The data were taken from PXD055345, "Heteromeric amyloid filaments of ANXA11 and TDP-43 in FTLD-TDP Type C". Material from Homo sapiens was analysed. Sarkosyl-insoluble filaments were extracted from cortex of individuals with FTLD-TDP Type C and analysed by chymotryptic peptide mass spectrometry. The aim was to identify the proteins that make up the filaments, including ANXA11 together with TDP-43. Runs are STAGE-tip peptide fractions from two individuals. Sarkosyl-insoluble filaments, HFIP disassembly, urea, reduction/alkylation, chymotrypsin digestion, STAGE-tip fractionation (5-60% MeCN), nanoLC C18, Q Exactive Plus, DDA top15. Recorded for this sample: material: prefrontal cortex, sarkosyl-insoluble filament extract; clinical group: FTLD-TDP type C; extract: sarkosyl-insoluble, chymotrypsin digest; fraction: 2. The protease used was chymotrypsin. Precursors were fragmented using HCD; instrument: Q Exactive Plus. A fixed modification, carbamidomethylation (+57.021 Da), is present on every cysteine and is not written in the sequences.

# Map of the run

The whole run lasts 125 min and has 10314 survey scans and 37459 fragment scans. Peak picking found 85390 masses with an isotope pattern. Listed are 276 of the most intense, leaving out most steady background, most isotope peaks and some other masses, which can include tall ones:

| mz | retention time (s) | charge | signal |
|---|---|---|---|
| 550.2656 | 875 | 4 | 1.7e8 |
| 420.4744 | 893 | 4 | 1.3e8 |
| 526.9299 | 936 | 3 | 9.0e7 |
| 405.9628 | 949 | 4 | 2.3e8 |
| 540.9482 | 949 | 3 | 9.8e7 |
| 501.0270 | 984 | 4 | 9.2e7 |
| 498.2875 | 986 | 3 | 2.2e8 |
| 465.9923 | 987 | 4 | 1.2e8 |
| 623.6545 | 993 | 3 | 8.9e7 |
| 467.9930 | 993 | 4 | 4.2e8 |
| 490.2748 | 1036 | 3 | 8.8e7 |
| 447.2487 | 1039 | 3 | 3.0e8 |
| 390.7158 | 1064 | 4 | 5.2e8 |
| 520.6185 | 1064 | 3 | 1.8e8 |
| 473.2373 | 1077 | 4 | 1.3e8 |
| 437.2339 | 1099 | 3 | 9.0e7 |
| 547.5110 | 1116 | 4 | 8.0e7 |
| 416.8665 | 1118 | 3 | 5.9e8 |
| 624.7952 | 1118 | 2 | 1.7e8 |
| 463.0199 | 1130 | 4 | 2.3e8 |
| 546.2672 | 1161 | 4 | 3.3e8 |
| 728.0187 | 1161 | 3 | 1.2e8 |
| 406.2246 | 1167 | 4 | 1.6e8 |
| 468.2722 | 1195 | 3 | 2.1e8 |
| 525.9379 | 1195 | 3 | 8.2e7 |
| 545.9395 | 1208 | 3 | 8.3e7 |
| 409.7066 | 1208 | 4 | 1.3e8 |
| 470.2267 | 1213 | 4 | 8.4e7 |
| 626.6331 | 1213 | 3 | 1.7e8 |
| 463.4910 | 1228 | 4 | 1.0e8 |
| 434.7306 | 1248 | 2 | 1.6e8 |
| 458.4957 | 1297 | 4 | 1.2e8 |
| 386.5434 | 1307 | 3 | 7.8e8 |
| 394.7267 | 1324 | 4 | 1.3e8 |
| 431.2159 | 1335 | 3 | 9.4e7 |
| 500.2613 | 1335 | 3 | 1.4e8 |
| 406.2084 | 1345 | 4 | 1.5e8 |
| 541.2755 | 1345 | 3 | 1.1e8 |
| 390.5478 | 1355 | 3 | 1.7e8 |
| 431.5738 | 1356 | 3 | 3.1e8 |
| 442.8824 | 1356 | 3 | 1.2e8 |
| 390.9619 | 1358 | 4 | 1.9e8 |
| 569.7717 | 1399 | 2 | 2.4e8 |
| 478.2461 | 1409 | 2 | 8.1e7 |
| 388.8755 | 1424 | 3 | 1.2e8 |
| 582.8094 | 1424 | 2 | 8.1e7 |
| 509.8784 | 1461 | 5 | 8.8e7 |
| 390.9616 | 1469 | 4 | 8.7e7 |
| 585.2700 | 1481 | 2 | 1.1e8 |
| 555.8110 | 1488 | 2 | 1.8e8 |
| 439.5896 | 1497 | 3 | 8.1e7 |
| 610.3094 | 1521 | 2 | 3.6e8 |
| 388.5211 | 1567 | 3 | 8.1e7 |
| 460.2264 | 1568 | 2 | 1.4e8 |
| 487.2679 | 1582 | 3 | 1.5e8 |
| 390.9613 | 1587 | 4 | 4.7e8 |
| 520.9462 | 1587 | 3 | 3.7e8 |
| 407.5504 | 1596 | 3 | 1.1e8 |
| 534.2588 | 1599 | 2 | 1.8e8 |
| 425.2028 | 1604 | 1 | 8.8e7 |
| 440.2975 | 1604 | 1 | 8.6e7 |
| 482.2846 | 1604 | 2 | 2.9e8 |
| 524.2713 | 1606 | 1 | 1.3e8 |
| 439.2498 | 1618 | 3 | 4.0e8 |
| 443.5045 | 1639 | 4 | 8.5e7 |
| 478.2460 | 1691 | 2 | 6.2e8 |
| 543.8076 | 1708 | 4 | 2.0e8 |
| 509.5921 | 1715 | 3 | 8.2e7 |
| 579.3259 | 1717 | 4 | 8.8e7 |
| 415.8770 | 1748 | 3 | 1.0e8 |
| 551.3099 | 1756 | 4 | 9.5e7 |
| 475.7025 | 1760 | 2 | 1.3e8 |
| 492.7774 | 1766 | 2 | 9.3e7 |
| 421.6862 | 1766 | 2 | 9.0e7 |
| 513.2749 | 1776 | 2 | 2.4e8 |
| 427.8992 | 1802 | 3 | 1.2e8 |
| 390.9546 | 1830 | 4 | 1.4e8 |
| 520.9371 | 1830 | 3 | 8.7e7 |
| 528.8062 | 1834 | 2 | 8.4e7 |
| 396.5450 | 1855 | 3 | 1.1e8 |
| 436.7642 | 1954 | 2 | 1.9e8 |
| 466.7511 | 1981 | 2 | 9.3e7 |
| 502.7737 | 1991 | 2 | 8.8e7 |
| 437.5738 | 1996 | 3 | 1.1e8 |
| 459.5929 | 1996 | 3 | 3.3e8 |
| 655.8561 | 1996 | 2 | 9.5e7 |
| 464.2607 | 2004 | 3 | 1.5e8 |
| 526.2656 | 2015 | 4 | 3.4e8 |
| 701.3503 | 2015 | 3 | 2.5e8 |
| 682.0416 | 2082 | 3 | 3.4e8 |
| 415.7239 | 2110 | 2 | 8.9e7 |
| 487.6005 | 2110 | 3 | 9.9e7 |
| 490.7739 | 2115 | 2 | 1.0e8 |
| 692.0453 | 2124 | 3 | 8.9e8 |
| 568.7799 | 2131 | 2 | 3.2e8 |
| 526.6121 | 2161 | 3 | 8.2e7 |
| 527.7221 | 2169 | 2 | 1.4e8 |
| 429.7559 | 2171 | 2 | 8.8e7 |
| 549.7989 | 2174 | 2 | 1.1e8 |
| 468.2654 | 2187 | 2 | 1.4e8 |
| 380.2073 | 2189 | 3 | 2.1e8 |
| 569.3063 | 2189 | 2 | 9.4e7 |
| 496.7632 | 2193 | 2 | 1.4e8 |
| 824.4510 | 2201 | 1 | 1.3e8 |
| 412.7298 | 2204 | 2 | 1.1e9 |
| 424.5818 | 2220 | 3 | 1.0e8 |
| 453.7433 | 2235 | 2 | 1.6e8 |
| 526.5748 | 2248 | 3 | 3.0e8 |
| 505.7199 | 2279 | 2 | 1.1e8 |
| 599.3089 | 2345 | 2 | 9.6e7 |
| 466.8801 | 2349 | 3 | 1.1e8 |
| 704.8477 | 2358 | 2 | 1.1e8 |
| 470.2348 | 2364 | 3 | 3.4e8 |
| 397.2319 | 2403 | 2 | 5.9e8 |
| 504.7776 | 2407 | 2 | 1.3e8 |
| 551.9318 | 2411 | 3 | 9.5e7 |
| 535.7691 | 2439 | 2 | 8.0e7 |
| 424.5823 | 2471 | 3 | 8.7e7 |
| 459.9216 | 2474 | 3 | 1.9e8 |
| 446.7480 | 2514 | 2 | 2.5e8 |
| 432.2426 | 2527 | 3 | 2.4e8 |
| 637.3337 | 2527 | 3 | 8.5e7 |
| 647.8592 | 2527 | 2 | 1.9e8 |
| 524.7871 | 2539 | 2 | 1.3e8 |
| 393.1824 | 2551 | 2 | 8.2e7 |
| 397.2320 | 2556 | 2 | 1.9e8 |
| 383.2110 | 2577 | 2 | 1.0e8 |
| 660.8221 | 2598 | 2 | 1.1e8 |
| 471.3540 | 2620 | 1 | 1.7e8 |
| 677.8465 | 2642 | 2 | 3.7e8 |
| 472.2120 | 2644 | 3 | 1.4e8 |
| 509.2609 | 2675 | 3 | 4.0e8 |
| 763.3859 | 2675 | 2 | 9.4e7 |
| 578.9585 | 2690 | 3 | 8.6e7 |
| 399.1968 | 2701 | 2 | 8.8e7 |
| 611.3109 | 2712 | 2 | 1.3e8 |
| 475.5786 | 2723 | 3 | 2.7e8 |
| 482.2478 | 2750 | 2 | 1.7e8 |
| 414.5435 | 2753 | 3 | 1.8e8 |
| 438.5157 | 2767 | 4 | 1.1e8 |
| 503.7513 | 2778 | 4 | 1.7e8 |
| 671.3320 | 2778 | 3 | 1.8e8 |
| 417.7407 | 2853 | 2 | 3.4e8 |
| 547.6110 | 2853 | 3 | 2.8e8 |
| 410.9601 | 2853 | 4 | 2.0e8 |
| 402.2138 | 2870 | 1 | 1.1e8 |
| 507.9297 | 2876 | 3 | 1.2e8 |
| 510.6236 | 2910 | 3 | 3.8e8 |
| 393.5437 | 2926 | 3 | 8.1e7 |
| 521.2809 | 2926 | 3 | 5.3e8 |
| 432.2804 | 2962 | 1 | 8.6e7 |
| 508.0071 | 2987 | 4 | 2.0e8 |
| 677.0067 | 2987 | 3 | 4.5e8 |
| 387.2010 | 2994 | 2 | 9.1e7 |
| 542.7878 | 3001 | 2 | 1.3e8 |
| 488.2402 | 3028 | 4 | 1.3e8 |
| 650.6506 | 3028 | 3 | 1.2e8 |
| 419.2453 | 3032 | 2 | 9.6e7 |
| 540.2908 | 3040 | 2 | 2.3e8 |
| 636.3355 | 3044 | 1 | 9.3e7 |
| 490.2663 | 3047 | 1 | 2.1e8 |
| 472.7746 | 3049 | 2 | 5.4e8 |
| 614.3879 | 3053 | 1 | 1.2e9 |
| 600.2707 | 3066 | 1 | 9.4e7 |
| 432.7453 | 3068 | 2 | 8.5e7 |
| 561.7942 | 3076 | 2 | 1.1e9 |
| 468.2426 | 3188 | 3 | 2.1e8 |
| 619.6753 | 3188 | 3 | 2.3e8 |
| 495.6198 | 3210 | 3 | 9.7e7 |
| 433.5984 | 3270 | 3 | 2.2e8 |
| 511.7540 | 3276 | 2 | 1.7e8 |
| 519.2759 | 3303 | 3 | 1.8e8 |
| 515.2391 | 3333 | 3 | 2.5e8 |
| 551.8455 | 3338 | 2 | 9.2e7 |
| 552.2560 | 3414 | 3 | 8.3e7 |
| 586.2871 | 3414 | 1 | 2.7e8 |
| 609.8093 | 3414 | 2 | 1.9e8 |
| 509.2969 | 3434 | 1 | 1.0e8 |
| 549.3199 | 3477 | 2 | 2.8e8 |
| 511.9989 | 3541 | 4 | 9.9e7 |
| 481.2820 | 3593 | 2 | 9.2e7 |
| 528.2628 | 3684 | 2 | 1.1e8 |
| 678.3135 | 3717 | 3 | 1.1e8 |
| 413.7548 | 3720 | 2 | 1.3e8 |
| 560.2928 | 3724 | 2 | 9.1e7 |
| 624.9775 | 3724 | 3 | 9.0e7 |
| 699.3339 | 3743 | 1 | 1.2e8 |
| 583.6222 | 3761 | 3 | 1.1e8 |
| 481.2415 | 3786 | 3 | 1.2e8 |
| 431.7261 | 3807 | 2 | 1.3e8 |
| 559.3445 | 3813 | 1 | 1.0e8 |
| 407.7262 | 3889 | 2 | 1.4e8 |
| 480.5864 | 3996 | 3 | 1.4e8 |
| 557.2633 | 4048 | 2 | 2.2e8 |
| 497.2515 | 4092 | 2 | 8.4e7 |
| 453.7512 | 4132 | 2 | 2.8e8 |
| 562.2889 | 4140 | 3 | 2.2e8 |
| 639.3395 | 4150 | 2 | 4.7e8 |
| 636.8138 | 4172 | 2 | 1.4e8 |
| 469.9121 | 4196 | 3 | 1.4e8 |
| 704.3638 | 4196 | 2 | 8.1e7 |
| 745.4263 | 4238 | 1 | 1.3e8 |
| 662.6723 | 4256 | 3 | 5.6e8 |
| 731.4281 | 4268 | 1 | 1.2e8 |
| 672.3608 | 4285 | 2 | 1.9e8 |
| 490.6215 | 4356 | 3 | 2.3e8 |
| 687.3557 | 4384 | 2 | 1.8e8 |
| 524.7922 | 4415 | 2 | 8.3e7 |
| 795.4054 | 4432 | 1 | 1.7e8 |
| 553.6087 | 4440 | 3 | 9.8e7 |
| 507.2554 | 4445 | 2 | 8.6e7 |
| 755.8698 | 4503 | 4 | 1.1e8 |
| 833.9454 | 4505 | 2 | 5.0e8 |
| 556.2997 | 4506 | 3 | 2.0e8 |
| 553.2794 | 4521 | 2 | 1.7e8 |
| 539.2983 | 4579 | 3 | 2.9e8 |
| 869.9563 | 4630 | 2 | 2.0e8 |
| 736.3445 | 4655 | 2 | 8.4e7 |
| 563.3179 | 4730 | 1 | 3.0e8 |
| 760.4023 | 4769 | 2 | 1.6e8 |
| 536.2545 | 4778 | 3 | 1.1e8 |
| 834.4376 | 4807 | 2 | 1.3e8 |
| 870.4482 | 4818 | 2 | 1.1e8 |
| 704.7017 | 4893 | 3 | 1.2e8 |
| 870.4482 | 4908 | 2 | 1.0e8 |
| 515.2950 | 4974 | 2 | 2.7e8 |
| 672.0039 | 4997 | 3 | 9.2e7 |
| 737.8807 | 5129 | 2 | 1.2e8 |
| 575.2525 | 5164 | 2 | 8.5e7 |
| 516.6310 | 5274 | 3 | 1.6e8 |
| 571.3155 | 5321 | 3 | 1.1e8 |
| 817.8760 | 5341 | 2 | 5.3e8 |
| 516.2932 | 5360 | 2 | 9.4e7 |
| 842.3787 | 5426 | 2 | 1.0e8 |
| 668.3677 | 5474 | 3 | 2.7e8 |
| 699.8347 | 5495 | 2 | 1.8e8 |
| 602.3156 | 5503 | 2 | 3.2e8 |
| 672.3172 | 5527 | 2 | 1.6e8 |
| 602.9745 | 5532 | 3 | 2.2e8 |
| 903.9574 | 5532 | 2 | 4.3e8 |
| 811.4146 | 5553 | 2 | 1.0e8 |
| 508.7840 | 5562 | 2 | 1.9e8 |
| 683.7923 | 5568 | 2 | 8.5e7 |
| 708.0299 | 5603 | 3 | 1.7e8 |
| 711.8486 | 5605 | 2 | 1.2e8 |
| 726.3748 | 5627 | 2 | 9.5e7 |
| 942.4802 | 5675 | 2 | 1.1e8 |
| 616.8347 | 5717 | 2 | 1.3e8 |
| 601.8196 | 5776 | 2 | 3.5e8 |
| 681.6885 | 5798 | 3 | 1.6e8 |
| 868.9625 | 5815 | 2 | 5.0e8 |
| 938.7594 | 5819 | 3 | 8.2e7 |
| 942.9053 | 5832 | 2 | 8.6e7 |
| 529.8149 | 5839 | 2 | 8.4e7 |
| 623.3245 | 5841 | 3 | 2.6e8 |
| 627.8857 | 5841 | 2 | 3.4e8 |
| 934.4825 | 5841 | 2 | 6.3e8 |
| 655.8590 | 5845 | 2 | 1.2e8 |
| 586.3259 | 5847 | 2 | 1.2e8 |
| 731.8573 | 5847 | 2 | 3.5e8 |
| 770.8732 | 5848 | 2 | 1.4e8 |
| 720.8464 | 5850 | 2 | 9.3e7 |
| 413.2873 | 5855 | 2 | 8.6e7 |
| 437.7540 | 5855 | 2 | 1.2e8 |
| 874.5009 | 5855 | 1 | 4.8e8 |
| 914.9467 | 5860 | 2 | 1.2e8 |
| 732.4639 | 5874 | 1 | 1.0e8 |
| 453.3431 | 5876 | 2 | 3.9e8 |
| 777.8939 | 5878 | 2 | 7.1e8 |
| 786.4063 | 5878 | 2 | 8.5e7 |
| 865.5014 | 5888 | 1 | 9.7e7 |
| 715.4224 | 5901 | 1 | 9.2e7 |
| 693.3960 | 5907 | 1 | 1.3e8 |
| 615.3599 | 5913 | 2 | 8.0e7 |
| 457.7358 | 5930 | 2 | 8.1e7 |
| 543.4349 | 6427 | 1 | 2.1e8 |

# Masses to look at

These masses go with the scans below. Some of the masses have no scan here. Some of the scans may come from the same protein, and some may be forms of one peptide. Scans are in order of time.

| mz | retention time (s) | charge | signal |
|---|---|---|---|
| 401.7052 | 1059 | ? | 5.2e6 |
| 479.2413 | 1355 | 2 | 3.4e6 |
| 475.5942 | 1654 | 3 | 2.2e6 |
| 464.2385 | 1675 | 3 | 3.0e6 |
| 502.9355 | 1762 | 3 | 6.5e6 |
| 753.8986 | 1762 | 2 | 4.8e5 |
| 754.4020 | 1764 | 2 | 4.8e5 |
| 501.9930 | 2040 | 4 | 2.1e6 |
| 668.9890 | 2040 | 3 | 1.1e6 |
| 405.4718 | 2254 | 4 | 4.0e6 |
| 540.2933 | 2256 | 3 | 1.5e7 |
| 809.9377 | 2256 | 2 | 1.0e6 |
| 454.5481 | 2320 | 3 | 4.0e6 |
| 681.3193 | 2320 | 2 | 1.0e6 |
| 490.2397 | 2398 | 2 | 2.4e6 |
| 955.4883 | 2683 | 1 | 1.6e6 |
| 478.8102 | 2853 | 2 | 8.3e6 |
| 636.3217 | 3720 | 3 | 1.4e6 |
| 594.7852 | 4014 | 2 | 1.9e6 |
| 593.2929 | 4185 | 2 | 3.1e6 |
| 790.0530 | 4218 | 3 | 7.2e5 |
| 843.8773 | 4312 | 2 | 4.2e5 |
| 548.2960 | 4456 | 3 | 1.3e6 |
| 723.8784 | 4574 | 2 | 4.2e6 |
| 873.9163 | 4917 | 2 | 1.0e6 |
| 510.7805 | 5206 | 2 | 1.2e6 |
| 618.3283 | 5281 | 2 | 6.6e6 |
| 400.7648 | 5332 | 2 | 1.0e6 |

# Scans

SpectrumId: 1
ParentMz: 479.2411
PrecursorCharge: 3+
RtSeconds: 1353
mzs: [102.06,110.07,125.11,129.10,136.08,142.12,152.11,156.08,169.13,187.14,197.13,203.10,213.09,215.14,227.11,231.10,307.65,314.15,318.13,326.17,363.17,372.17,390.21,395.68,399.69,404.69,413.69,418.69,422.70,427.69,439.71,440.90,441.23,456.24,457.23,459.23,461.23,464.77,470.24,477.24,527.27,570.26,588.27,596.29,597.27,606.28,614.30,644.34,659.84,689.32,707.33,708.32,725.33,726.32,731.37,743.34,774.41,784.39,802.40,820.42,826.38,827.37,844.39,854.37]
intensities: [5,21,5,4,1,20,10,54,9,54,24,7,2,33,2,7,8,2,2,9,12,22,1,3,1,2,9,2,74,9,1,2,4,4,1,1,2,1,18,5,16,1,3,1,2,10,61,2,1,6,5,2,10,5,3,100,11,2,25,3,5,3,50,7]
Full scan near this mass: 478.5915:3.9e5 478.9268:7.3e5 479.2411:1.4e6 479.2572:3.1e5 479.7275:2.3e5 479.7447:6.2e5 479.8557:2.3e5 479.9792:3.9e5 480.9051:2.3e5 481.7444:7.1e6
Possible peptides: no confident match

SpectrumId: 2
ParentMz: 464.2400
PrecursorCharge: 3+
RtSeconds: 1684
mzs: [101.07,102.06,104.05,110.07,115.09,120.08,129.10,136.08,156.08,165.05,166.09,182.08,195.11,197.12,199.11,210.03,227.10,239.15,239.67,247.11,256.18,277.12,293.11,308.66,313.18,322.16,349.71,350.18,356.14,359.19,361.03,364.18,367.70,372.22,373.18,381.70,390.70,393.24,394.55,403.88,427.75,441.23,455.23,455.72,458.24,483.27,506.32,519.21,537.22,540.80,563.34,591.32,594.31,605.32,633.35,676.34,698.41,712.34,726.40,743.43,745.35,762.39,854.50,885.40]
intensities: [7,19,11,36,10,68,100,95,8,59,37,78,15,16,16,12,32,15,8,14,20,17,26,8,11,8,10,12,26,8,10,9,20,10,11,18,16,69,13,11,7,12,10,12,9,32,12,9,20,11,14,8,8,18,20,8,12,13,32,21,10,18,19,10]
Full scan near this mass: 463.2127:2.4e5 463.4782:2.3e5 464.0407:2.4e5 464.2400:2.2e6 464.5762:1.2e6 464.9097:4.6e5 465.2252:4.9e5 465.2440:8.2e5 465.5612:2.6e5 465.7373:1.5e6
Possible peptides:
#1 VRHLGYKPEEY 0.99
Labelled peaks: 182.08 [y1] | 537.22 [y4] | 885.40 [y7] | 256.18 [b2] | 393.24 [b3] | 197.12 [b3++] | 506.32 [b4] | 563.34 [b5] | 726.40 [b6] | 854.50 [b7] | 427.75 [b7++] | 540.80 [b9++] | 605.32 [b10++] | 293.11 [y2-H2O] | 519.21 [y4-H2O] | 239.15 [b2-NH3] | 120.08 [b2-NH3++] | 698.41 [a6] | 458.24 [prec-H2O+++] | 199.11 [internal-PE-CO] | 227.10 [internal-PE] | 356.14 [internal-PEE] | 102.06 [imm. E] | 110.07 [imm. H] | 136.08 [imm. Y]

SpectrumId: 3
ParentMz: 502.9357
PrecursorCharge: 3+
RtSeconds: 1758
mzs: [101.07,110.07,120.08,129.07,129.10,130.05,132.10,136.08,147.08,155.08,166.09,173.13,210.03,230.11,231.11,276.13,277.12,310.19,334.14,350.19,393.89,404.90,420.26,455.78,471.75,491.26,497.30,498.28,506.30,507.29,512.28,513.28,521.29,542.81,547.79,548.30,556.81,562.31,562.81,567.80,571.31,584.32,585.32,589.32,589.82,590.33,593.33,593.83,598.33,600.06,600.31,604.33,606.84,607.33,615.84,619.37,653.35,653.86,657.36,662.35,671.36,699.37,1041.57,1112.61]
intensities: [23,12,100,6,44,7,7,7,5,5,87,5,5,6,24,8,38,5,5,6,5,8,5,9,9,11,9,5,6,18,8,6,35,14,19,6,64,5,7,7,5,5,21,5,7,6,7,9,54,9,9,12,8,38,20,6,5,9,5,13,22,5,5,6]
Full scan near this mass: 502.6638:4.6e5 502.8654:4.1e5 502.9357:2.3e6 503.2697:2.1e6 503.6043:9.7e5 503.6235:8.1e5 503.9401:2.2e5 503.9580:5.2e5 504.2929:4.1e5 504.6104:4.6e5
Possible peptides:
#1 SDKKRPETVATQF 0.90
Labelled peaks: 166.09 [y1] | 471.75 [b8++] | 1041.57 [b9] | 521.29 [b9++] | 1112.61 [b10] | 556.81 [b10++] | 607.33 [b11++] | 671.36 [b12++] | 276.13 [y2-H2O] | 277.12 [y2-NH3] | 598.33 [b5-NH3] | 512.28 [b9-H2O++] | 662.35 [b12-H2O++] | 230.11 [internal-TQ] | 101.07 [imm. Q] | 120.08 [imm. F]

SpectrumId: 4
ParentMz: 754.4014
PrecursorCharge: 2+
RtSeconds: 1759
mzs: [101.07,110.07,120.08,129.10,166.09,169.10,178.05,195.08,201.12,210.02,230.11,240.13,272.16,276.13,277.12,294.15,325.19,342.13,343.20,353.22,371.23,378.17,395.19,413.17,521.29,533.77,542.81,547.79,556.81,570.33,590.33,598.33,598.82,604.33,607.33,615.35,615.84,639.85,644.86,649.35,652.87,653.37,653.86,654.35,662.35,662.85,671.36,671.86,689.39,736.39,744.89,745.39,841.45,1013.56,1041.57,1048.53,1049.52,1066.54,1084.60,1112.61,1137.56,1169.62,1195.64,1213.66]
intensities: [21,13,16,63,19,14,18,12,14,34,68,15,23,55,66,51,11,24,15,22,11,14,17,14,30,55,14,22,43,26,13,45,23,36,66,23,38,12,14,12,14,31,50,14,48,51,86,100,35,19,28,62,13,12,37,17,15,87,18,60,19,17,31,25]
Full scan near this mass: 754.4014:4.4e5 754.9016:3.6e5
Possible peptides:
#1 SDKKRPETVATQF at M+1 0.99
Labelled peaks: 166.09 [y1] | 294.15 [y2] | 395.19 [y3] | 1048.53 [y9] | 652.87 [y11++] | 615.35 [b5] | 841.45 [b7] | 1041.57 [b9] | 521.29 [b9++] | 1112.61 [b10] | 556.81 [b10++] | 1213.66 [b11] | 607.33 [b11++] | 671.36 [b12++] | 276.13 [y2-H2O] | 277.12 [y2-NH3] | 378.17 [y3-NH3] | 598.33 [b5-NH3] | 1195.64 [b11-H2O] | 598.82 [b11-NH3++] | 662.35 [b12-H2O++] | 662.85 [b12-NH3++] | 744.89 [prec-H2O++] | 745.39 [prec-NH3++] | 201.12 [internal-TV] | 230.11 [internal-TQ] | 272.16 [internal-TVA] | 101.07 [imm. Q] | 120.08 [imm. F] | 653.37 [y11++ isotope] | 671.86 [b12++ isotope]

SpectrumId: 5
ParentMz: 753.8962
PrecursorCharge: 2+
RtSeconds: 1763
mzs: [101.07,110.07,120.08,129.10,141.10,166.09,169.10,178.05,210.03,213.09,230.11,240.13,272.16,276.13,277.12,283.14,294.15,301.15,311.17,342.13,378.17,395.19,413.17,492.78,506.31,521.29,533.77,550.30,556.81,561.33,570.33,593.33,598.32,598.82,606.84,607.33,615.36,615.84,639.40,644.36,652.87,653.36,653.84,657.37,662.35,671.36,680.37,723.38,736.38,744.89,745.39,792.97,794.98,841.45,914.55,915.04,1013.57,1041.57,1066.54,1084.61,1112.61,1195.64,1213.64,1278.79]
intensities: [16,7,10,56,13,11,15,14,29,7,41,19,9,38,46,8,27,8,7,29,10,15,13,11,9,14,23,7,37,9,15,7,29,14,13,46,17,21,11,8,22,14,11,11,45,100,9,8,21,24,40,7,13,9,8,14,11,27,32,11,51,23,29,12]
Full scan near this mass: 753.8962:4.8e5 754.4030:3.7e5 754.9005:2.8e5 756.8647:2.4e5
Same neutral mass as scan 3, at another charge and at about the same time. Recurring here: that scan's b9, b9++, b10, b10++, b11++, b12++ and y1.
Possible peptides:
#1 SDKKRPETVATQF 0.99
Labelled peaks: 166.09 [y1] | 294.15 [y2] | 395.19 [y3] | 652.87 [y11++] | 615.36 [b5] | 841.45 [b7] | 1041.57 [b9] | 521.29 [b9++] | 1112.61 [b10] | 556.81 [b10++] | 1213.64 [b11] | 607.33 [b11++] | 671.36 [b12++] | 276.13 [y2-H2O] | 277.12 [y2-NH3] | 378.17 [y3-NH3] | 644.36 [y11-NH3++] | 598.32 [b5-NH3] | 1195.64 [b11-H2O] | 598.82 [b11-NH3++] | 662.35 [b12-H2O++] | 1013.57 [a9] | 1084.61 [a10] | 744.89 [prec-H2O++] | 745.39 [prec-NH3++] | 230.11 [internal-TQ] | 272.16 [internal-TVA] | 283.14 [internal-ATQ-H2O] | 301.15 [internal-ATQ] | 101.07 [imm. Q] | 120.08 [imm. F]

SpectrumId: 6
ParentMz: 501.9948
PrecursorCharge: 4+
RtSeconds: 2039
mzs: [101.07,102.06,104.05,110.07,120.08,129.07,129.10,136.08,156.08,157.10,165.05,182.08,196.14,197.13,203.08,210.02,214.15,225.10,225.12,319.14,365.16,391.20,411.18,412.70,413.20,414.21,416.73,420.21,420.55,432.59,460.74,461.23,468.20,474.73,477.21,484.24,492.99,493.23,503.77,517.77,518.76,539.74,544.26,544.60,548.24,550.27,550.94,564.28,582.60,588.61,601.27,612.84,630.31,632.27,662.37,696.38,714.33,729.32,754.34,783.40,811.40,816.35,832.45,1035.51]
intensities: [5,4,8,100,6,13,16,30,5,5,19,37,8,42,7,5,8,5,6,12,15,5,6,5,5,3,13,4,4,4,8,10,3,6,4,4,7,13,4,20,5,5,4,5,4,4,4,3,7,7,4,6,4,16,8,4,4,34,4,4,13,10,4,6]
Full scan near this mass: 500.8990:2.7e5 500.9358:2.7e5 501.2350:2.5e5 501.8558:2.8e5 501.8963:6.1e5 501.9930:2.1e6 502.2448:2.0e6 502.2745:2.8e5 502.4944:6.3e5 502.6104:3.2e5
Possible peptides:
#1 QIDSGRNAPLHSPPSEHY 0.90
Labelled peaks: 182.08 [y1] | 319.14 [y2] | 632.27 [y5] | 729.32 [y6] | 365.16 [y6++] | 816.35 [y7] | 477.21 [y8++] | 550.27 [y15+++] | 588.61 [y16+++] | 468.20 [y8-H2O++] | 225.12 [b2-NH3] | 754.34 [b7-NH3] | 412.70 [b8-H2O++] | 461.23 [b9-H2O++] | 1035.51 [b10-NH3] | 517.77 [b10-H2O++] | 630.31 [b12-NH3++] | 101.07 [a1] | 214.15 [a2] | 225.10 [internal-HS] | 548.24 [internal-PPSEH] | 102.06 [imm. E] | 110.07 [imm. H] | 136.08 [imm. Y]

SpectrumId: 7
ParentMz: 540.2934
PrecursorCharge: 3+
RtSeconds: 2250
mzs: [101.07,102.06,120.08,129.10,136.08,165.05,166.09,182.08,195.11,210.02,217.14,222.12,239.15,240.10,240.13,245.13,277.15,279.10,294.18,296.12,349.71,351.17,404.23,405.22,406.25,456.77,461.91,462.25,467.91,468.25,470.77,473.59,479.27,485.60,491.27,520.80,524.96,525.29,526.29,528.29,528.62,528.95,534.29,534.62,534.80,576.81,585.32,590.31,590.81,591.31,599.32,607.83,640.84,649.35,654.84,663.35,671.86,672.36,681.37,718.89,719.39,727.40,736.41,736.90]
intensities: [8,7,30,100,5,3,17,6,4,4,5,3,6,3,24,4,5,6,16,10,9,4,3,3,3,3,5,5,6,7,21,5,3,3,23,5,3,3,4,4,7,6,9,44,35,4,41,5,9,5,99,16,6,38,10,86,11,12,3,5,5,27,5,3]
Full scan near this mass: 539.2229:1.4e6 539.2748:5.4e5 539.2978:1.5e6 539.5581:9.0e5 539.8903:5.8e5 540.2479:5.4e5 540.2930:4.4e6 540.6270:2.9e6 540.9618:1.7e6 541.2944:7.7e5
Possible peptides:
#1 RGLQSRIEQEQKF 0.99
Labelled peaks: 166.09 [y1] | 294.18 [y2] | 349.71 [b6++] | 406.25 [b7++] | 470.77 [b8++] | 534.80 [b9++] | 599.32 [b10++] | 663.35 [b11++] | 727.40 [b12++] | 277.15 [y2-NH3] | 404.23 [y3-H2O] | 405.22 [y3-NH3] | 526.29 [b9-NH3++] | 590.31 [b10-H2O++] | 590.81 [b10-NH3++] | 654.84 [b11-NH3++] | 718.89 [b12-NH3++] | 534.29 [prec-H2O+++] | 534.62 [prec-NH3+++] | 101.07 [imm. Q] | 102.06 [imm. E] | 120.08 [imm. F] | 719.39 [b12-NH3++ isotope]

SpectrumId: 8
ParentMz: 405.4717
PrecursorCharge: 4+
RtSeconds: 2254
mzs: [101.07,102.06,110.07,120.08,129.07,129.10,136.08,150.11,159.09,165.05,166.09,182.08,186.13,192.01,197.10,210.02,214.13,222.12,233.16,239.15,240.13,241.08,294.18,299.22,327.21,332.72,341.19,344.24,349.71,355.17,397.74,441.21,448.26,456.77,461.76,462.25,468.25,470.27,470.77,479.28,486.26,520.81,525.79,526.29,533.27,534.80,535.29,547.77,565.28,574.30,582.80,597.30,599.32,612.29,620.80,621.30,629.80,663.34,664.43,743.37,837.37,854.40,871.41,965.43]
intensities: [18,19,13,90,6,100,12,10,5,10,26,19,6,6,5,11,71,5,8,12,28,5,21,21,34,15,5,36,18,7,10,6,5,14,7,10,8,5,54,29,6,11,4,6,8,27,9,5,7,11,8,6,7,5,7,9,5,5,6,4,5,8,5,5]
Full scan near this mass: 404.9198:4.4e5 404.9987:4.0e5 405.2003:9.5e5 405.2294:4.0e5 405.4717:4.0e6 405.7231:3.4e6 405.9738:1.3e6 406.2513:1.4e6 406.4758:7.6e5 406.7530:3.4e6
The same neutral mass as scan 7, at another charge and at about the same time. Recurring here: that scan's b6++, b8++, b9++, b10++, b11++, y1 and y2.
Possible peptides:
#1 RGLQSRIEQEQKF 0.99
Labelled peaks: 166.09 [y1] | 294.18 [y2] | 582.80 [y9++] | 214.13 [b2] | 327.21 [b3] | 349.71 [b6++] | 470.77 [b8++] | 534.80 [b9++] | 599.32 [b10++] | 663.34 [b11++] | 533.27 [y4-H2O] | 197.10 [b2-NH3] | 341.19 [b6-NH3++] | 461.76 [b8-H2O++] | 462.25 [b8-NH3++] | 525.79 [b9-H2O++] | 526.29 [b9-NH3++] | 186.13 [a2] | 299.22 [a3] | 486.26 [internal-SRIE] | 101.07 [imm. Q] | 102.06 [imm. E] | 120.08 [imm. F]

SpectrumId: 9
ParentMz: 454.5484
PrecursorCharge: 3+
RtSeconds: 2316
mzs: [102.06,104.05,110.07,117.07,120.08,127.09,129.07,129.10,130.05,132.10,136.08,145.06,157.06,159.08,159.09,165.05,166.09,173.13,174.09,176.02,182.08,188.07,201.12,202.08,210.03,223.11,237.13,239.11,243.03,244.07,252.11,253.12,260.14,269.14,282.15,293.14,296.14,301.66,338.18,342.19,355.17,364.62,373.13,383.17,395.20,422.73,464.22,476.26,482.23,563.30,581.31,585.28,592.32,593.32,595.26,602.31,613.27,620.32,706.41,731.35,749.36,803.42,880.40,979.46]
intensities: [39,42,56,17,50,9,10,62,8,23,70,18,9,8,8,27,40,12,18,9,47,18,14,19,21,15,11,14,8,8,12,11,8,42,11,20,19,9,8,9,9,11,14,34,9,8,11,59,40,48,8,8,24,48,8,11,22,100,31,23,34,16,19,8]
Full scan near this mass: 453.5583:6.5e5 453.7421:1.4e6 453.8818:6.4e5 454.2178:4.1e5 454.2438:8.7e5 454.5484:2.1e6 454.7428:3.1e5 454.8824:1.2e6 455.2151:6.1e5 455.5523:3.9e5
Possible peptides:
#1 SGTHVMEGSGRML 0.99
Labelled peaks: 132.10 [y1] | 476.26 [y4] | 563.30 [y5] | 282.15 [y5++] | 620.32 [y6] | 749.36 [y7] | 880.40 [y8] | 979.46 [y9] | 145.06 [b2] | 383.17 [b4] | 482.23 [b5] | 613.27 [b6] | 602.31 [y6-H2O] | 301.66 [y6-H2O++] | 731.35 [y7-H2O] | 464.22 [b5-H2O] | 595.26 [b6-H2O] | 117.07 [a2] | 355.17 [a4] | 585.28 [a6] | 159.08 [internal-GT] | 202.08 [internal-GSG] | 237.13 [internal-HV] | 239.11 [internal-TH] | 296.14 [internal-GTH] | 338.18 [internal-THV] | 395.20 [internal-GTHV] | 102.06 [imm. E] | 104.05 [imm. M] | 110.07 [imm. H]

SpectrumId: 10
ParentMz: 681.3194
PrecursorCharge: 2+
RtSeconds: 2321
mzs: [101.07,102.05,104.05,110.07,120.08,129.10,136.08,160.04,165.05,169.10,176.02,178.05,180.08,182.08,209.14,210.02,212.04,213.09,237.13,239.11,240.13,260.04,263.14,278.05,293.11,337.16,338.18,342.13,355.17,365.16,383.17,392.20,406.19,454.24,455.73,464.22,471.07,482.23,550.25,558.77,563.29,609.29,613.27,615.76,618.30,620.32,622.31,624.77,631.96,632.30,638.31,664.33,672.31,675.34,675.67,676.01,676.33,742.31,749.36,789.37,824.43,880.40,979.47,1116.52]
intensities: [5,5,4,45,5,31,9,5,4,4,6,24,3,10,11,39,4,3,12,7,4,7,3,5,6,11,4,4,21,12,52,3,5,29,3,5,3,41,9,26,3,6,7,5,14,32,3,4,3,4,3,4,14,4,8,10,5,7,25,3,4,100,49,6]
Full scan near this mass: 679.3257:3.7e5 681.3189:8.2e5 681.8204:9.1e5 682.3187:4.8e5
Same neutral mass as scan 9, in a different charge state and at about the same time. The peaks in common include that scan's b4, b5, b6, y5, y6, y7, y8 and y9.
Possible peptides:
#1 SGTHVMEGSGRML 0.99
Labelled peaks: 263.14 [y2] | 563.29 [y5] | 620.32 [y6] | 749.36 [y7] | 880.40 [y8] | 979.47 [y9] | 1116.52 [y10] | 558.77 [y10++] | 609.29 [y11++] | 383.17 [b4] | 482.23 [b5] | 613.27 [b6] | 742.31 [b7] | 550.25 [b11++] | 615.76 [b12++] | 365.16 [b4-H2O] | 464.22 [b5-H2O] | 355.17 [a4] | 454.24 [a5] | 672.31 [prec-H2O++] | 209.14 [internal-HV-CO] | 237.13 [internal-HV] | 239.11 [internal-TH] | 338.18 [internal-THV] | 102.05 [imm. E] | 104.05 [imm. M] | 110.07 [imm. H]

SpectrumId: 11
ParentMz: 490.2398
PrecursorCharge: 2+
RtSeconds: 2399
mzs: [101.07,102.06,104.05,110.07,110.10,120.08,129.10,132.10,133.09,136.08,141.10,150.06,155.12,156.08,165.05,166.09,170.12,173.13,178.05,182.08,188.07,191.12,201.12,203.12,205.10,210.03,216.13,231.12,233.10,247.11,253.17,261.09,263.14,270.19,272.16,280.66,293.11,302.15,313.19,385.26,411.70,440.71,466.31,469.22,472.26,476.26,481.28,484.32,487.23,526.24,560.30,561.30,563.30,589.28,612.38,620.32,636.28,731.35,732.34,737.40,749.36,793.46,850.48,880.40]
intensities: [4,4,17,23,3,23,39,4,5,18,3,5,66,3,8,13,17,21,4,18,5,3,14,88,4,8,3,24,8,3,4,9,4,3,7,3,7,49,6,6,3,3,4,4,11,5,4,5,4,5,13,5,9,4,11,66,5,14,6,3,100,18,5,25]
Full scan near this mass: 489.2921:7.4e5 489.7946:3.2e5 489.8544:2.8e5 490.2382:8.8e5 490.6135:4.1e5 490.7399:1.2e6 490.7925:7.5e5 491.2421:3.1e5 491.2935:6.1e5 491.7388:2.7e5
Relative to scan 9, this peptide measures about 382.16 Da lighter. Recurring here: that scan's y1, y4, y5, y6, y7 and y8. Shifted by that mass: that scan's b6 to 231.12 (b2 here).
Possible peptides:
#1 VMEGSGRML 0.99
Labelled peaks: 132.10 [y1] | 263.14 [y2] | 476.26 [y4] | 563.30 [y5] | 620.32 [y6] | 749.36 [y7] | 880.40 [y8] | 440.71 [y8++] | 231.12 [b2] | 302.15 [y6-NH3++] | 731.35 [y7-H2O] | 203.12 [a2] | 233.10 [internal-ME-CO] | 261.09 [internal-ME] | 102.06 [imm. E] | 104.05 [imm. M]

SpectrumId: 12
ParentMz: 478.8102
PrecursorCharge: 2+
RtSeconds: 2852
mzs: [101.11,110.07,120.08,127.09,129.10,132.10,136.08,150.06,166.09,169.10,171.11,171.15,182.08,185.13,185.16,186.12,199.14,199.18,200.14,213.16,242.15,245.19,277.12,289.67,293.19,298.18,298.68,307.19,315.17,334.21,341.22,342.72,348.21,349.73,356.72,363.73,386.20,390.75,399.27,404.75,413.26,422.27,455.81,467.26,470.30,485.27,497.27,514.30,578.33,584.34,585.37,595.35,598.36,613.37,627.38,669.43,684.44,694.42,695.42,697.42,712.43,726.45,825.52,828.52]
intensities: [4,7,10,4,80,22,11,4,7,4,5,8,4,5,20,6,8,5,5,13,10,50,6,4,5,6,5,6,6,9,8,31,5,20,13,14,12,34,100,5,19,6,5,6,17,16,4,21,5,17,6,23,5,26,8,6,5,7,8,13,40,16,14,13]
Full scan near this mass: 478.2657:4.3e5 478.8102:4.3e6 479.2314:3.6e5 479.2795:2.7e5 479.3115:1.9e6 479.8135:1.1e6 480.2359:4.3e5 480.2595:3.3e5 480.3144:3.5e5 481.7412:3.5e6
Possible peptides:
#1 KGEAKVVLL 0.99
Labelled peaks: 132.10 [y1] | 245.19 [y2] | 828.52 [y8] | 186.12 [b2] | 315.17 [b3] | 386.20 [b4] | 514.30 [b5] | 613.37 [b6] | 307.19 [b6++] | 712.43 [b7] | 356.72 [b7++] | 825.52 [b8] | 413.26 [b8++] | 169.10 [b2-NH3] | 497.27 [b5-NH3] | 595.35 [b6-H2O] | 298.18 [b6-H2O++] | 298.68 [b6-NH3++] | 694.42 [b7-H2O] | 348.21 [b7-NH3++] | 404.75 [b8-NH3++] | 101.11 [a1] | 585.37 [a6] | 684.44 [a7] | 470.30 [prec-NH3++]

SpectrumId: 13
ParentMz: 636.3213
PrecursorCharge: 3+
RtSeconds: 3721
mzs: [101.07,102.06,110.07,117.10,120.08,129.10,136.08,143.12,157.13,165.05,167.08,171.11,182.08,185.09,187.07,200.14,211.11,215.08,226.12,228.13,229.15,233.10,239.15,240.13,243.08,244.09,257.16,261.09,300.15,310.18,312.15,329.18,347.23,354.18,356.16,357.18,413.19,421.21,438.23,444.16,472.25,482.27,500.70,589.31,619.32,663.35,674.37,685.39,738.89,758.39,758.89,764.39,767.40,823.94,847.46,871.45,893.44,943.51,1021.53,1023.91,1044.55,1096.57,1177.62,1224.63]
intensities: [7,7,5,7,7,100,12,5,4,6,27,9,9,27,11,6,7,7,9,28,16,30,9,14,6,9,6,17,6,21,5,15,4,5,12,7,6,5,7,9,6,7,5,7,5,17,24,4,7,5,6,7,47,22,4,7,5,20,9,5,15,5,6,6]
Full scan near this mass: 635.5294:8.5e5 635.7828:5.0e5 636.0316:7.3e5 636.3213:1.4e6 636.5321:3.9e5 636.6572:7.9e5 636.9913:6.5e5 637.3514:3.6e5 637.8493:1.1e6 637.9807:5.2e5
Possible peptides:
#1 EMLGEGLGVKETPQQKY 0.99
Labelled peaks: 182.08 [y1] | 310.18 [y2] | 438.23 [y3] | 663.35 [y5] | 764.39 [y6] | 893.44 [y7] | 1021.53 [y8] | 1177.62 [y10] | 589.31 [y10++] | 674.37 [y12++] | 738.89 [y13++] | 767.40 [y14++] | 823.94 [y15++] | 261.09 [b2] | 421.21 [y3-NH3] | 211.11 [y3-NH3++] | 758.39 [y14-H2O++] | 243.08 [b2-H2O] | 356.16 [b3-H2O] | 413.19 [b4-H2O] | 102.06 [a1] | 233.10 [a2] | 228.13 [internal-GLG] | 244.09 [internal-GEG] | 300.15 [internal-LGE] | 354.18 [internal-PQQ] | 357.18 [internal-LGEG] | 482.27 [internal-PQQK] | 101.07 [imm. Q] | 136.08 [imm. Y] | 758.89 [y14-H2O++ isotope]

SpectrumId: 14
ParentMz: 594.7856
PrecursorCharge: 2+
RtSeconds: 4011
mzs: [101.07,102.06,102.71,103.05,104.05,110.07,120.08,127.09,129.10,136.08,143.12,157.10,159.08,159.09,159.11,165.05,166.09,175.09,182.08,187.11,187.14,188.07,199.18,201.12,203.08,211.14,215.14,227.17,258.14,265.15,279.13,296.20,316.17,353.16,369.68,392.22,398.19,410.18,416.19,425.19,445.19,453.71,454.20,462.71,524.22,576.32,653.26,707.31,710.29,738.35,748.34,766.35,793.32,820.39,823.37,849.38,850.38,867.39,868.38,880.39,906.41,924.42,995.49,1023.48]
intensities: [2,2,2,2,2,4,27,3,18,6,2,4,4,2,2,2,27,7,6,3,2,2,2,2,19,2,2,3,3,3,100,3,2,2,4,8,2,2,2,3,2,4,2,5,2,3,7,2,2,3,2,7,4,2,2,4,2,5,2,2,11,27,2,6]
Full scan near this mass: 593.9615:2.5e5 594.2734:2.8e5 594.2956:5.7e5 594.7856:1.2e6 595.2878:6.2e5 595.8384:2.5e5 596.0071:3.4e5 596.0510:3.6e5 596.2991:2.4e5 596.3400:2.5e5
Possible peptides:
#1 GGTHGNELTGVF 0.99
Labelled peaks: 166.09 [y1] | 265.15 [y2] | 353.16 [b4] | 410.18 [b5] | 524.22 [b6] | 653.26 [b7] | 766.35 [b8] | 867.39 [b9] | 924.42 [b10] | 462.71 [b10++] | 1023.48 [b11] | 748.34 [b8-H2O] | 849.38 [b9-H2O] | 425.19 [b9-H2O++] | 906.41 [b10-H2O] | 453.71 [b10-H2O++] | 454.20 [b10-NH3++] | 738.35 [a8] | 995.49 [a11] | 258.14 [internal-TGV] | 102.06 [imm. E] | 110.07 [imm. H] | 120.08 [imm. F]

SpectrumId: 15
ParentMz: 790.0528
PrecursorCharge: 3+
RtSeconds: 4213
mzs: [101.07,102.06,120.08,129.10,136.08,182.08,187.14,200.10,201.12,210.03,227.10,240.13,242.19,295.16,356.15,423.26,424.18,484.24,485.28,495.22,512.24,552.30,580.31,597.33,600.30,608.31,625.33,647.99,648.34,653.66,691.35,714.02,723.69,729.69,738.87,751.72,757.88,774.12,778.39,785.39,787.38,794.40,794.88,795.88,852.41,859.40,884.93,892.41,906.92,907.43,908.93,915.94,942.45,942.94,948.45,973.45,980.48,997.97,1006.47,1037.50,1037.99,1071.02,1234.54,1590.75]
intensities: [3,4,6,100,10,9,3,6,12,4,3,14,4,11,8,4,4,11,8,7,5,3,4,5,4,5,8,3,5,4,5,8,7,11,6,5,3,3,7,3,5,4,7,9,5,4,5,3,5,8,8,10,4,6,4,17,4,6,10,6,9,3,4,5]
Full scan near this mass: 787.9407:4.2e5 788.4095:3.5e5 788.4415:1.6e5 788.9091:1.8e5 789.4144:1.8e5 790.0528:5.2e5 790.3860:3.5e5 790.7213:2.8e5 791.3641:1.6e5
Possible peptides:
#1 DLKQDYEPVRSQMPEEKLY 0.99
Labelled peaks: 182.08 [y1] | 295.16 [y2] | 423.26 [y3] | 552.30 [y4] | 778.39 [y6] | 1037.50 [y8] | 738.87 [y12++] | 884.93 [y14++] | 942.45 [y15++] | 1006.47 [y16++] | 714.02 [y17+++] | 751.72 [y18+++] | 485.28 [b4] | 600.30 [b5] | 892.41 [b7] | 1590.75 [b13] | 795.88 [b13++] | 908.93 [b15++] | 973.45 [b16++] | 794.40 [y13-H2O++] | 794.88 [y13-NH3++] | 997.97 [y16-NH3++] | 787.38 [b13-NH3++] | 201.12 [a2] | 356.15 [internal-PEE] | 484.24 [internal-PEEK] | 101.07 [imm. Q] | 102.06 [imm. E] | 136.08 [imm. Y] | 942.94 [y15++ isotope]

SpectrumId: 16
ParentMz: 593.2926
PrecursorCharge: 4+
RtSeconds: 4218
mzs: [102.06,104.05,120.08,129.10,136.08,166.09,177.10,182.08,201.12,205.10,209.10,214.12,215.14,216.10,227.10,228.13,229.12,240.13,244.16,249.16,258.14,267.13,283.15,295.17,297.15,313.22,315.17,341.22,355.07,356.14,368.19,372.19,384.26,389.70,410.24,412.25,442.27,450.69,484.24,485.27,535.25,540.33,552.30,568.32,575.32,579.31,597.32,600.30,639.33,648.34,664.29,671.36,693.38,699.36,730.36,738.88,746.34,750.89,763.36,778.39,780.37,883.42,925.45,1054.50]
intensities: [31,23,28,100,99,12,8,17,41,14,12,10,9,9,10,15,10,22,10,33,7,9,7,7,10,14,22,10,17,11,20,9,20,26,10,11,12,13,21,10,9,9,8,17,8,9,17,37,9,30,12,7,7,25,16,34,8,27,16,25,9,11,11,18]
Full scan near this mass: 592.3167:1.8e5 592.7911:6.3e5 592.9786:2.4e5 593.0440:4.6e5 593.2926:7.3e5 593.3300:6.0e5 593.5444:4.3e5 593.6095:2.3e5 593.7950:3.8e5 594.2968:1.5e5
Possible peptides:
#1 DLKQDYEPVRSQMPEEKLY at M+2 0.99
Labelled peaks: 182.08 [y1] | 295.17 [y2] | 552.30 [y4] | 778.39 [y6] | 389.70 [y6++] | 738.88 [y12++] | 229.12 [b2] | 485.27 [b4] | 600.30 [b5] | 763.36 [b6] | 730.36 [b12++] | 746.34 [b6-NH3] | 201.12 [a2] | 356.14 [internal-PEE] | 372.19 [internal-KQD] | 484.24 [internal-PEEK] | 568.32 [internal-PVRSQ] | 597.32 [internal-PEEKL] | 699.36 [internal-PVRSQM] | 102.06 [imm. E] | 104.05 [imm. M] | 136.08 [imm. Y]

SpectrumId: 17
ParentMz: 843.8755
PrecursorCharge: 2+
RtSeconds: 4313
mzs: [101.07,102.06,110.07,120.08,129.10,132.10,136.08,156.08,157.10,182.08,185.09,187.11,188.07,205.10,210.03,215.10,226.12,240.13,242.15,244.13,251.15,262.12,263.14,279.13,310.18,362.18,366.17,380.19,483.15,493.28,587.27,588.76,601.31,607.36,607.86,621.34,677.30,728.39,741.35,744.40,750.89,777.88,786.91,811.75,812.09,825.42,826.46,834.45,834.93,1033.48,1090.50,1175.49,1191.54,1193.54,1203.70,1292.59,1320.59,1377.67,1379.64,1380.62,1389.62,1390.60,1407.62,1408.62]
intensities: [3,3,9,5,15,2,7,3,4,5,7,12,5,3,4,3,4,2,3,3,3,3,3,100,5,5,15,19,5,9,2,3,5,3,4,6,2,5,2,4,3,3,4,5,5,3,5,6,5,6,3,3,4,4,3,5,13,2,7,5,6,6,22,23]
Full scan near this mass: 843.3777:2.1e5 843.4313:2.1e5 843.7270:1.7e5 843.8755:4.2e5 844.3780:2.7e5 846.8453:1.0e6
Possible peptides:
#1 DVPRYLCEGTESPY at M+1 0.99
Labelled peaks: 182.08 [y1] | 279.13 [y2] | 366.17 [y3] | 215.10 [b2] | 744.40 [b6] | 1033.48 [b8] | 1090.50 [b9] | 1191.54 [b10] | 1320.59 [b11] | 1407.62 [b12] | 587.27 [b10-H2O++] | 1389.62 [b12-H2O] | 1390.60 [b12-NH3] | 187.11 [a2] | 1292.59 [a11] | 157.10 [internal-SP-CO] | 185.09 [internal-SP] | 102.06 [imm. E] | 136.08 [imm. Y] | 1408.62 [b12 isotope]

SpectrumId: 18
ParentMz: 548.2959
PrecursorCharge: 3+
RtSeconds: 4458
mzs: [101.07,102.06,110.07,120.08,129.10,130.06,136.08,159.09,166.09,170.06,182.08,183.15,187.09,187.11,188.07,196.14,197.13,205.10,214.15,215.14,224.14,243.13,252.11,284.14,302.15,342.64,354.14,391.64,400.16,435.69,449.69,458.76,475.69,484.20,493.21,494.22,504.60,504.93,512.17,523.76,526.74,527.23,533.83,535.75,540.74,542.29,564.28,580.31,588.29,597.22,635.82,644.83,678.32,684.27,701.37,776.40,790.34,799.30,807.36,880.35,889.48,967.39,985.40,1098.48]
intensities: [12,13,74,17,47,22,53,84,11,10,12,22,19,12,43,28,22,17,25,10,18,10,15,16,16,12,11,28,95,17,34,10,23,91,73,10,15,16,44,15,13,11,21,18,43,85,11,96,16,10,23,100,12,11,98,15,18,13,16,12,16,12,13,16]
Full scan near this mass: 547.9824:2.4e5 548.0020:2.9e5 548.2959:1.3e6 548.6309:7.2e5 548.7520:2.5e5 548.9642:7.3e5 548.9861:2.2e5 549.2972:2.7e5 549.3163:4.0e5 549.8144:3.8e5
Possible peptides:
#1 QLLEGGEEETLRRL 0.90
Labelled peaks: 458.76 [y7++] | 580.31 [y10++] | 644.83 [y11++] | 701.37 [y12++] | 635.82 [y11-H2O++] | 224.14 [b2-H2O] | 101.07 [a1] | 214.15 [a2] | 542.29 [prec-H2O+++] | 102.06 [imm. E]

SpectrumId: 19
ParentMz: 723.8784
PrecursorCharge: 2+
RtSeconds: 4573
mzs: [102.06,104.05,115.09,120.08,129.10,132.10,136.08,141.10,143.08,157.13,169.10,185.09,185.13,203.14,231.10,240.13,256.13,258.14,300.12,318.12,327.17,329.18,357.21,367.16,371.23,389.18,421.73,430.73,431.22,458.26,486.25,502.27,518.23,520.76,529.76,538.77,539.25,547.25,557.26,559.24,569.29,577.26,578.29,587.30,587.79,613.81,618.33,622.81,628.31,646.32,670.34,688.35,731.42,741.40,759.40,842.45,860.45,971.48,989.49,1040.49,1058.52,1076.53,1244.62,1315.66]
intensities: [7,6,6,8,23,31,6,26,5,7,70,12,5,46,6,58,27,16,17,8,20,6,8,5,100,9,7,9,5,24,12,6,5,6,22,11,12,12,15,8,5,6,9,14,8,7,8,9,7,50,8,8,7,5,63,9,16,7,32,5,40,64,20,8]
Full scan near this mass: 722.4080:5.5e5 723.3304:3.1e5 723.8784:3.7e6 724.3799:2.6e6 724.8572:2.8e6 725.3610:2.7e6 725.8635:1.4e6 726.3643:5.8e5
Possible peptides:
#1 KEASMVITESPAAL 0.99
Labelled peaks: 132.10 [y1] | 203.14 [y2] | 371.23 [y4] | 458.26 [y5] | 587.30 [y6] | 688.35 [y7] | 258.14 [b2] | 329.18 [b3] | 547.25 [b5] | 646.32 [b6] | 759.40 [b7] | 860.45 [b8] | 430.73 [b8++] | 989.49 [b9] | 1076.53 [b10] | 538.77 [b10++] | 1244.62 [b12] | 622.81 [b12++] | 1315.66 [b13] | 185.13 [y2-H2O] | 569.29 [y6-H2O] | 670.34 [y7-H2O] | 240.13 [b2-H2O] | 628.31 [b6-H2O] | 741.40 [b7-H2O] | 842.45 [b8-H2O] | 421.73 [b8-H2O++] | 971.48 [b9-H2O] | 486.25 [b9-H2O++] | 1058.52 [b10-H2O] | 529.76 [b10-H2O++] | 578.29 [b11-H2O++] | 613.81 [b12-H2O++] | 618.33 [a6] | 115.09 [internal-AA-CO] | 141.10 [internal-PA-CO] | 143.08 [internal-AA] | 169.10 [internal-PA] | 185.09 [internal-SP] | 231.10 [internal-TE] | 256.13 [internal-SPA] | 327.17 [internal-SPAA] | 389.18 [internal-ASMV] | 102.06 [imm. E] | 104.05 [imm. M]

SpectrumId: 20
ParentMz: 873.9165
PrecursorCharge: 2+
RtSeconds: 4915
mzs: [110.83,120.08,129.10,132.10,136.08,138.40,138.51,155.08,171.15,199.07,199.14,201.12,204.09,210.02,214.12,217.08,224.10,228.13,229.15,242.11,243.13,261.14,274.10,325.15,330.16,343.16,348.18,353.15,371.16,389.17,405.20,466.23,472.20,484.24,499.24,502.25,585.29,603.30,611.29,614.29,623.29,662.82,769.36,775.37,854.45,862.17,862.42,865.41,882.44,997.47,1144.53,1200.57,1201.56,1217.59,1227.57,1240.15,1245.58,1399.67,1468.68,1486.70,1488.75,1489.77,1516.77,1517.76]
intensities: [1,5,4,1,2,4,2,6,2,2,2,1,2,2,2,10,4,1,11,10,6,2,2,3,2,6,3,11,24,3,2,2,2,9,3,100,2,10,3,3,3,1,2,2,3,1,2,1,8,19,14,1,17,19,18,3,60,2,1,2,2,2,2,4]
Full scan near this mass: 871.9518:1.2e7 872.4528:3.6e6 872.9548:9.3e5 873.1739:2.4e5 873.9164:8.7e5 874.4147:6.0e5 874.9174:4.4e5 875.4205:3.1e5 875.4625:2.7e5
Possible peptides:
#1 AGGPGRDGTIDFTPGSEL 0.99
Labelled peaks: 132.10 [y1] | 261.14 [y2] | 348.18 [y3] | 405.20 [y4] | 502.25 [y5] | 603.30 [y6] | 611.29 [b7] | 769.36 [b9] | 882.44 [b10] | 997.47 [b11] | 499.24 [b11++] | 1144.53 [b12] | 1245.58 [b13] | 623.29 [b13++] | 1399.67 [b15] | 1486.70 [b16] | 243.13 [y2-H2O] | 330.16 [y3-H2O] | 484.24 [y5-H2O] | 585.29 [y6-H2O] | 1227.57 [b13-H2O] | 614.29 [b13-H2O++] | 662.82 [b14-H2O++] | 1468.68 [b16-H2O] | 854.45 [a10] | 1217.59 [a13] | 865.41 [prec-NH3++] | 155.08 [internal-GP] | 199.07 [internal-SE-H2O] | 217.08 [internal-SE] | 224.10 [internal-PGS-H2O] | 242.11 [internal-PGS] | 274.10 [internal-DGT] | 343.16 [internal-TPGS] | 371.16 [internal-PGSE] | 120.08 [imm. F]

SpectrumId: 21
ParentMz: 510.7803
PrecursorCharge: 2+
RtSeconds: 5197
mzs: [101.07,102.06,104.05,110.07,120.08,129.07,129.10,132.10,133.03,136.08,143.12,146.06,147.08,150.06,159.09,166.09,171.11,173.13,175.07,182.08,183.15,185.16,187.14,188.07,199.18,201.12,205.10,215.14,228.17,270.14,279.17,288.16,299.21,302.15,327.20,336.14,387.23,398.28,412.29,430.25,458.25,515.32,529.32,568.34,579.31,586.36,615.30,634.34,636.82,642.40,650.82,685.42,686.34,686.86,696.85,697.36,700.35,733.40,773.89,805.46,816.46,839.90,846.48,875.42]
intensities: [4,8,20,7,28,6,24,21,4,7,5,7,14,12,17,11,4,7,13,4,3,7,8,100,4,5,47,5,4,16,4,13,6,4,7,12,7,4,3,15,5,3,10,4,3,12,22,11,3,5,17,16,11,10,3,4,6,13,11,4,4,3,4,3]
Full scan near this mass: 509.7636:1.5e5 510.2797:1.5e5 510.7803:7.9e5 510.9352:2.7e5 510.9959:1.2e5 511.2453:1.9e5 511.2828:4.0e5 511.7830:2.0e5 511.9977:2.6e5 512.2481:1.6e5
Possible peptides:
#1 SSIVKAVMW 0.99
Labelled peaks: 205.10 [y1] | 336.14 [y2] | 634.34 [y5] | 733.40 [y6] | 846.48 [y7] | 175.07 [b2] | 288.16 [b3] | 387.23 [b4] | 515.32 [b5] | 586.36 [b6] | 685.42 [b7] | 816.46 [b8] | 270.14 [b3-H2O] | 568.34 [b6-H2O] | 147.08 [a2] | 299.21 [internal-VKA] | 302.15 [internal-AVM] | 398.28 [internal-VKAV] | 412.29 [internal-IVKA] | 430.25 [internal-KAVM] | 104.05 [imm. M] | 159.09 [imm. W]

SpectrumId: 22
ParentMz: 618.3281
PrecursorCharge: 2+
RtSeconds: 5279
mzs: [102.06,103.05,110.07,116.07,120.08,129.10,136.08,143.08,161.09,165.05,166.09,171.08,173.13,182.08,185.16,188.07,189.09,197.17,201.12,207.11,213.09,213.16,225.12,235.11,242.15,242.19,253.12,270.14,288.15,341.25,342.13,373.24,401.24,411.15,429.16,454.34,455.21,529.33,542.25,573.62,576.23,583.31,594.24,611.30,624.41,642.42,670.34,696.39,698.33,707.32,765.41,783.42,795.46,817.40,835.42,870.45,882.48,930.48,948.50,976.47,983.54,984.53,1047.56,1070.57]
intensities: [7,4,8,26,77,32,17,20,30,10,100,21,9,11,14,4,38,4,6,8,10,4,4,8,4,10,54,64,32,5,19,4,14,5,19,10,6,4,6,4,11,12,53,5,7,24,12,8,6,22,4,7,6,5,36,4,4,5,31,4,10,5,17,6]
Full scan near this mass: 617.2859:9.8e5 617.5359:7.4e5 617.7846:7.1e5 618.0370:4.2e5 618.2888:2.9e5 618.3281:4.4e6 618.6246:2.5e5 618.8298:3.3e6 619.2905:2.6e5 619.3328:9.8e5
Possible peptides:
#1 STVIKLPDESF 0.99
Labelled peaks: 166.09 [y1] | 253.12 [y2] | 594.24 [y5] | 707.32 [y6] | 835.42 [y7] | 948.50 [y8] | 1047.56 [y9] | 189.09 [b2] | 288.15 [b3] | 401.24 [b4] | 529.33 [b5] | 642.42 [b6] | 983.54 [b9] | 1070.57 [b10] | 235.11 [y2-H2O] | 576.23 [y5-H2O] | 817.40 [y7-H2O] | 930.48 [y8-H2O] | 171.08 [b2-H2O] | 270.14 [b3-H2O] | 624.41 [b6-H2O] | 161.09 [a2] | 373.24 [a4] | 173.13 [internal-TV-CO] | 185.16 [internal-VI-CO] | 201.12 [internal-TV] | 213.09 [internal-PD] | 213.16 [internal-VI] | 242.19 [internal-IK] | 341.25 [internal-VIK] | 342.13 [internal-PDE] | 429.16 [internal-PDES] | 454.34 [internal-VIKL] | 455.21 [internal-LPDE] | 102.06 [imm. E] | 120.08 [imm. F]

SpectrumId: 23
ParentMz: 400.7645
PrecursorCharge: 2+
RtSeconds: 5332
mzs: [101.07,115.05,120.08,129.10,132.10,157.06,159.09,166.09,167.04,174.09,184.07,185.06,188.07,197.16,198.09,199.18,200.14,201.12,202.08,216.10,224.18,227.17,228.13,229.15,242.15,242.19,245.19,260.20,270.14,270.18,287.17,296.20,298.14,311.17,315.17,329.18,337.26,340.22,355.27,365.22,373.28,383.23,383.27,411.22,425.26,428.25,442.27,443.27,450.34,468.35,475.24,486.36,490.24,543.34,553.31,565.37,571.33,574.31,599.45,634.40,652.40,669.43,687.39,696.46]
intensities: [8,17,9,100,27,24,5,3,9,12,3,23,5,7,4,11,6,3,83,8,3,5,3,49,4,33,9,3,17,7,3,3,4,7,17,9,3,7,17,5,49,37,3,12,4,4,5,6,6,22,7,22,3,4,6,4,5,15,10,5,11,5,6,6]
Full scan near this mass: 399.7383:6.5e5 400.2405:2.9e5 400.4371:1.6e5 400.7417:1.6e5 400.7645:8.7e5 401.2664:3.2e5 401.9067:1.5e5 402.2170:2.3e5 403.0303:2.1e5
Possible peptides:
#1 SNLIKLL 0.90
Labelled peaks: 132.10 [y1] | 245.19 [y2] | 373.28 [y3] | 486.36 [y4] | 599.45 [y5] | 202.08 [b2] | 315.17 [b3] | 428.25 [b4] | 669.43 [b6] | 227.17 [y2-H2O] | 355.27 [y3-H2O] | 468.35 [y4-H2O] | 696.46 [y6-NH3] | 184.07 [b2-H2O] | 185.06 [b2-NH3] | 298.14 [b3-NH3] | 411.22 [b4-NH3] | 652.40 [b6-NH3] | 174.09 [a2] | 287.17 [a3]

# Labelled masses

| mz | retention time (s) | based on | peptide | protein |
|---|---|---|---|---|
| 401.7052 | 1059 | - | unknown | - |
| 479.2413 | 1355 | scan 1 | unknown | - |
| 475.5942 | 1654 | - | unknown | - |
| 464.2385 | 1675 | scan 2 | VRHLGYKPEEY | MYO1C |
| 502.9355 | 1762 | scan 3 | SDKKRPETVATQF | MYO1C |
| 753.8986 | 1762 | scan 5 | SDKKRPETVATQF | MYO1C |
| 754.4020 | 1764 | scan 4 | SDKKRPETVATQF at M+1 | MYO1C |
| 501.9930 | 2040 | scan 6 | QIDSGRNAPLHSPPSEHY | ATP2B2 |
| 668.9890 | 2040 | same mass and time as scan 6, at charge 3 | QIDSGRNAPLHSPPSEHY | ATP2B2 |
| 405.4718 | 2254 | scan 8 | RGLQSRIEQEQKF | ATP2B2 (or a close relative) |
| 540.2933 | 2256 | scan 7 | RGLQSRIEQEQKF | ATP2B2 (or a close relative) |
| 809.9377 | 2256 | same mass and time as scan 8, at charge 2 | RGLQSRIEQEQKF | ATP2B2 (or a close relative) |
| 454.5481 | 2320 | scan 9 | SGTHVMEGSGRML | ATP2B2 |
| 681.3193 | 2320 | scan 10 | SGTHVMEGSGRML | ATP2B2 |
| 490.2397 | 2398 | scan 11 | VMEGSGRML | ATP2B2 |
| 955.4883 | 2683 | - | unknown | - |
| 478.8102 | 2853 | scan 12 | KGEAKVVLL | YKT6 |
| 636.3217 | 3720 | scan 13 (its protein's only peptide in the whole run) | EMLGEGLGVKETPQQKY | DCTN2 (rests on one peptide) |
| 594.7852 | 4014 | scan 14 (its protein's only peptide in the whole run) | GGTHGNELTGVF | ASPA (rests on one peptide) |
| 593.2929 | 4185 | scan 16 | DLKQDYEPVRSQMPEEKLY at M+2 | ATP2B2 |
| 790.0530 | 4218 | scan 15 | DLKQDYEPVRSQMPEEKLY | ATP2B2 |
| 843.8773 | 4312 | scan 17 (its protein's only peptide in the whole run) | DVPRYLCEGTESPY at M+1 | PTPRK (rests on one peptide) |
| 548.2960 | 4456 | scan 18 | QLLEGGEEETLRRL | MYO1C |
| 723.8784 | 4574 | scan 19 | KEASMVITESPAAL | STOM |
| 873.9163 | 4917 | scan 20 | AGGPGRDGTIDFTPGSEL | MYO1C |
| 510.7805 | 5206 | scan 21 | SSIVKAVMW | ATP2B2 |
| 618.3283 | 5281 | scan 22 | STVIKLPDESF | ATP2B2 |
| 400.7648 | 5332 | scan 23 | SNLIKLL | - |

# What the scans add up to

- Scans 2, 3, 4, 5, 18 and 20: 4 peptides of Unconventional myosin-Ic (MYO1C, O00159). These scans cover residues 242-255, 592-604, 698-708 and 1026-1043 of its 1063 residues.
- Scans 6, 7, 8, 9, 10, 11, 15, 16, 21 and 22: 7 peptides of Plasma membrane calcium-transporting ATPase 2 (ATP2B2, Q01814). These scans cover residues 180-192, 260-272, 579-597, 610-620, 859-867 and 978-995 of its 1243 residues. 1 of the peptides could also come from a close relative.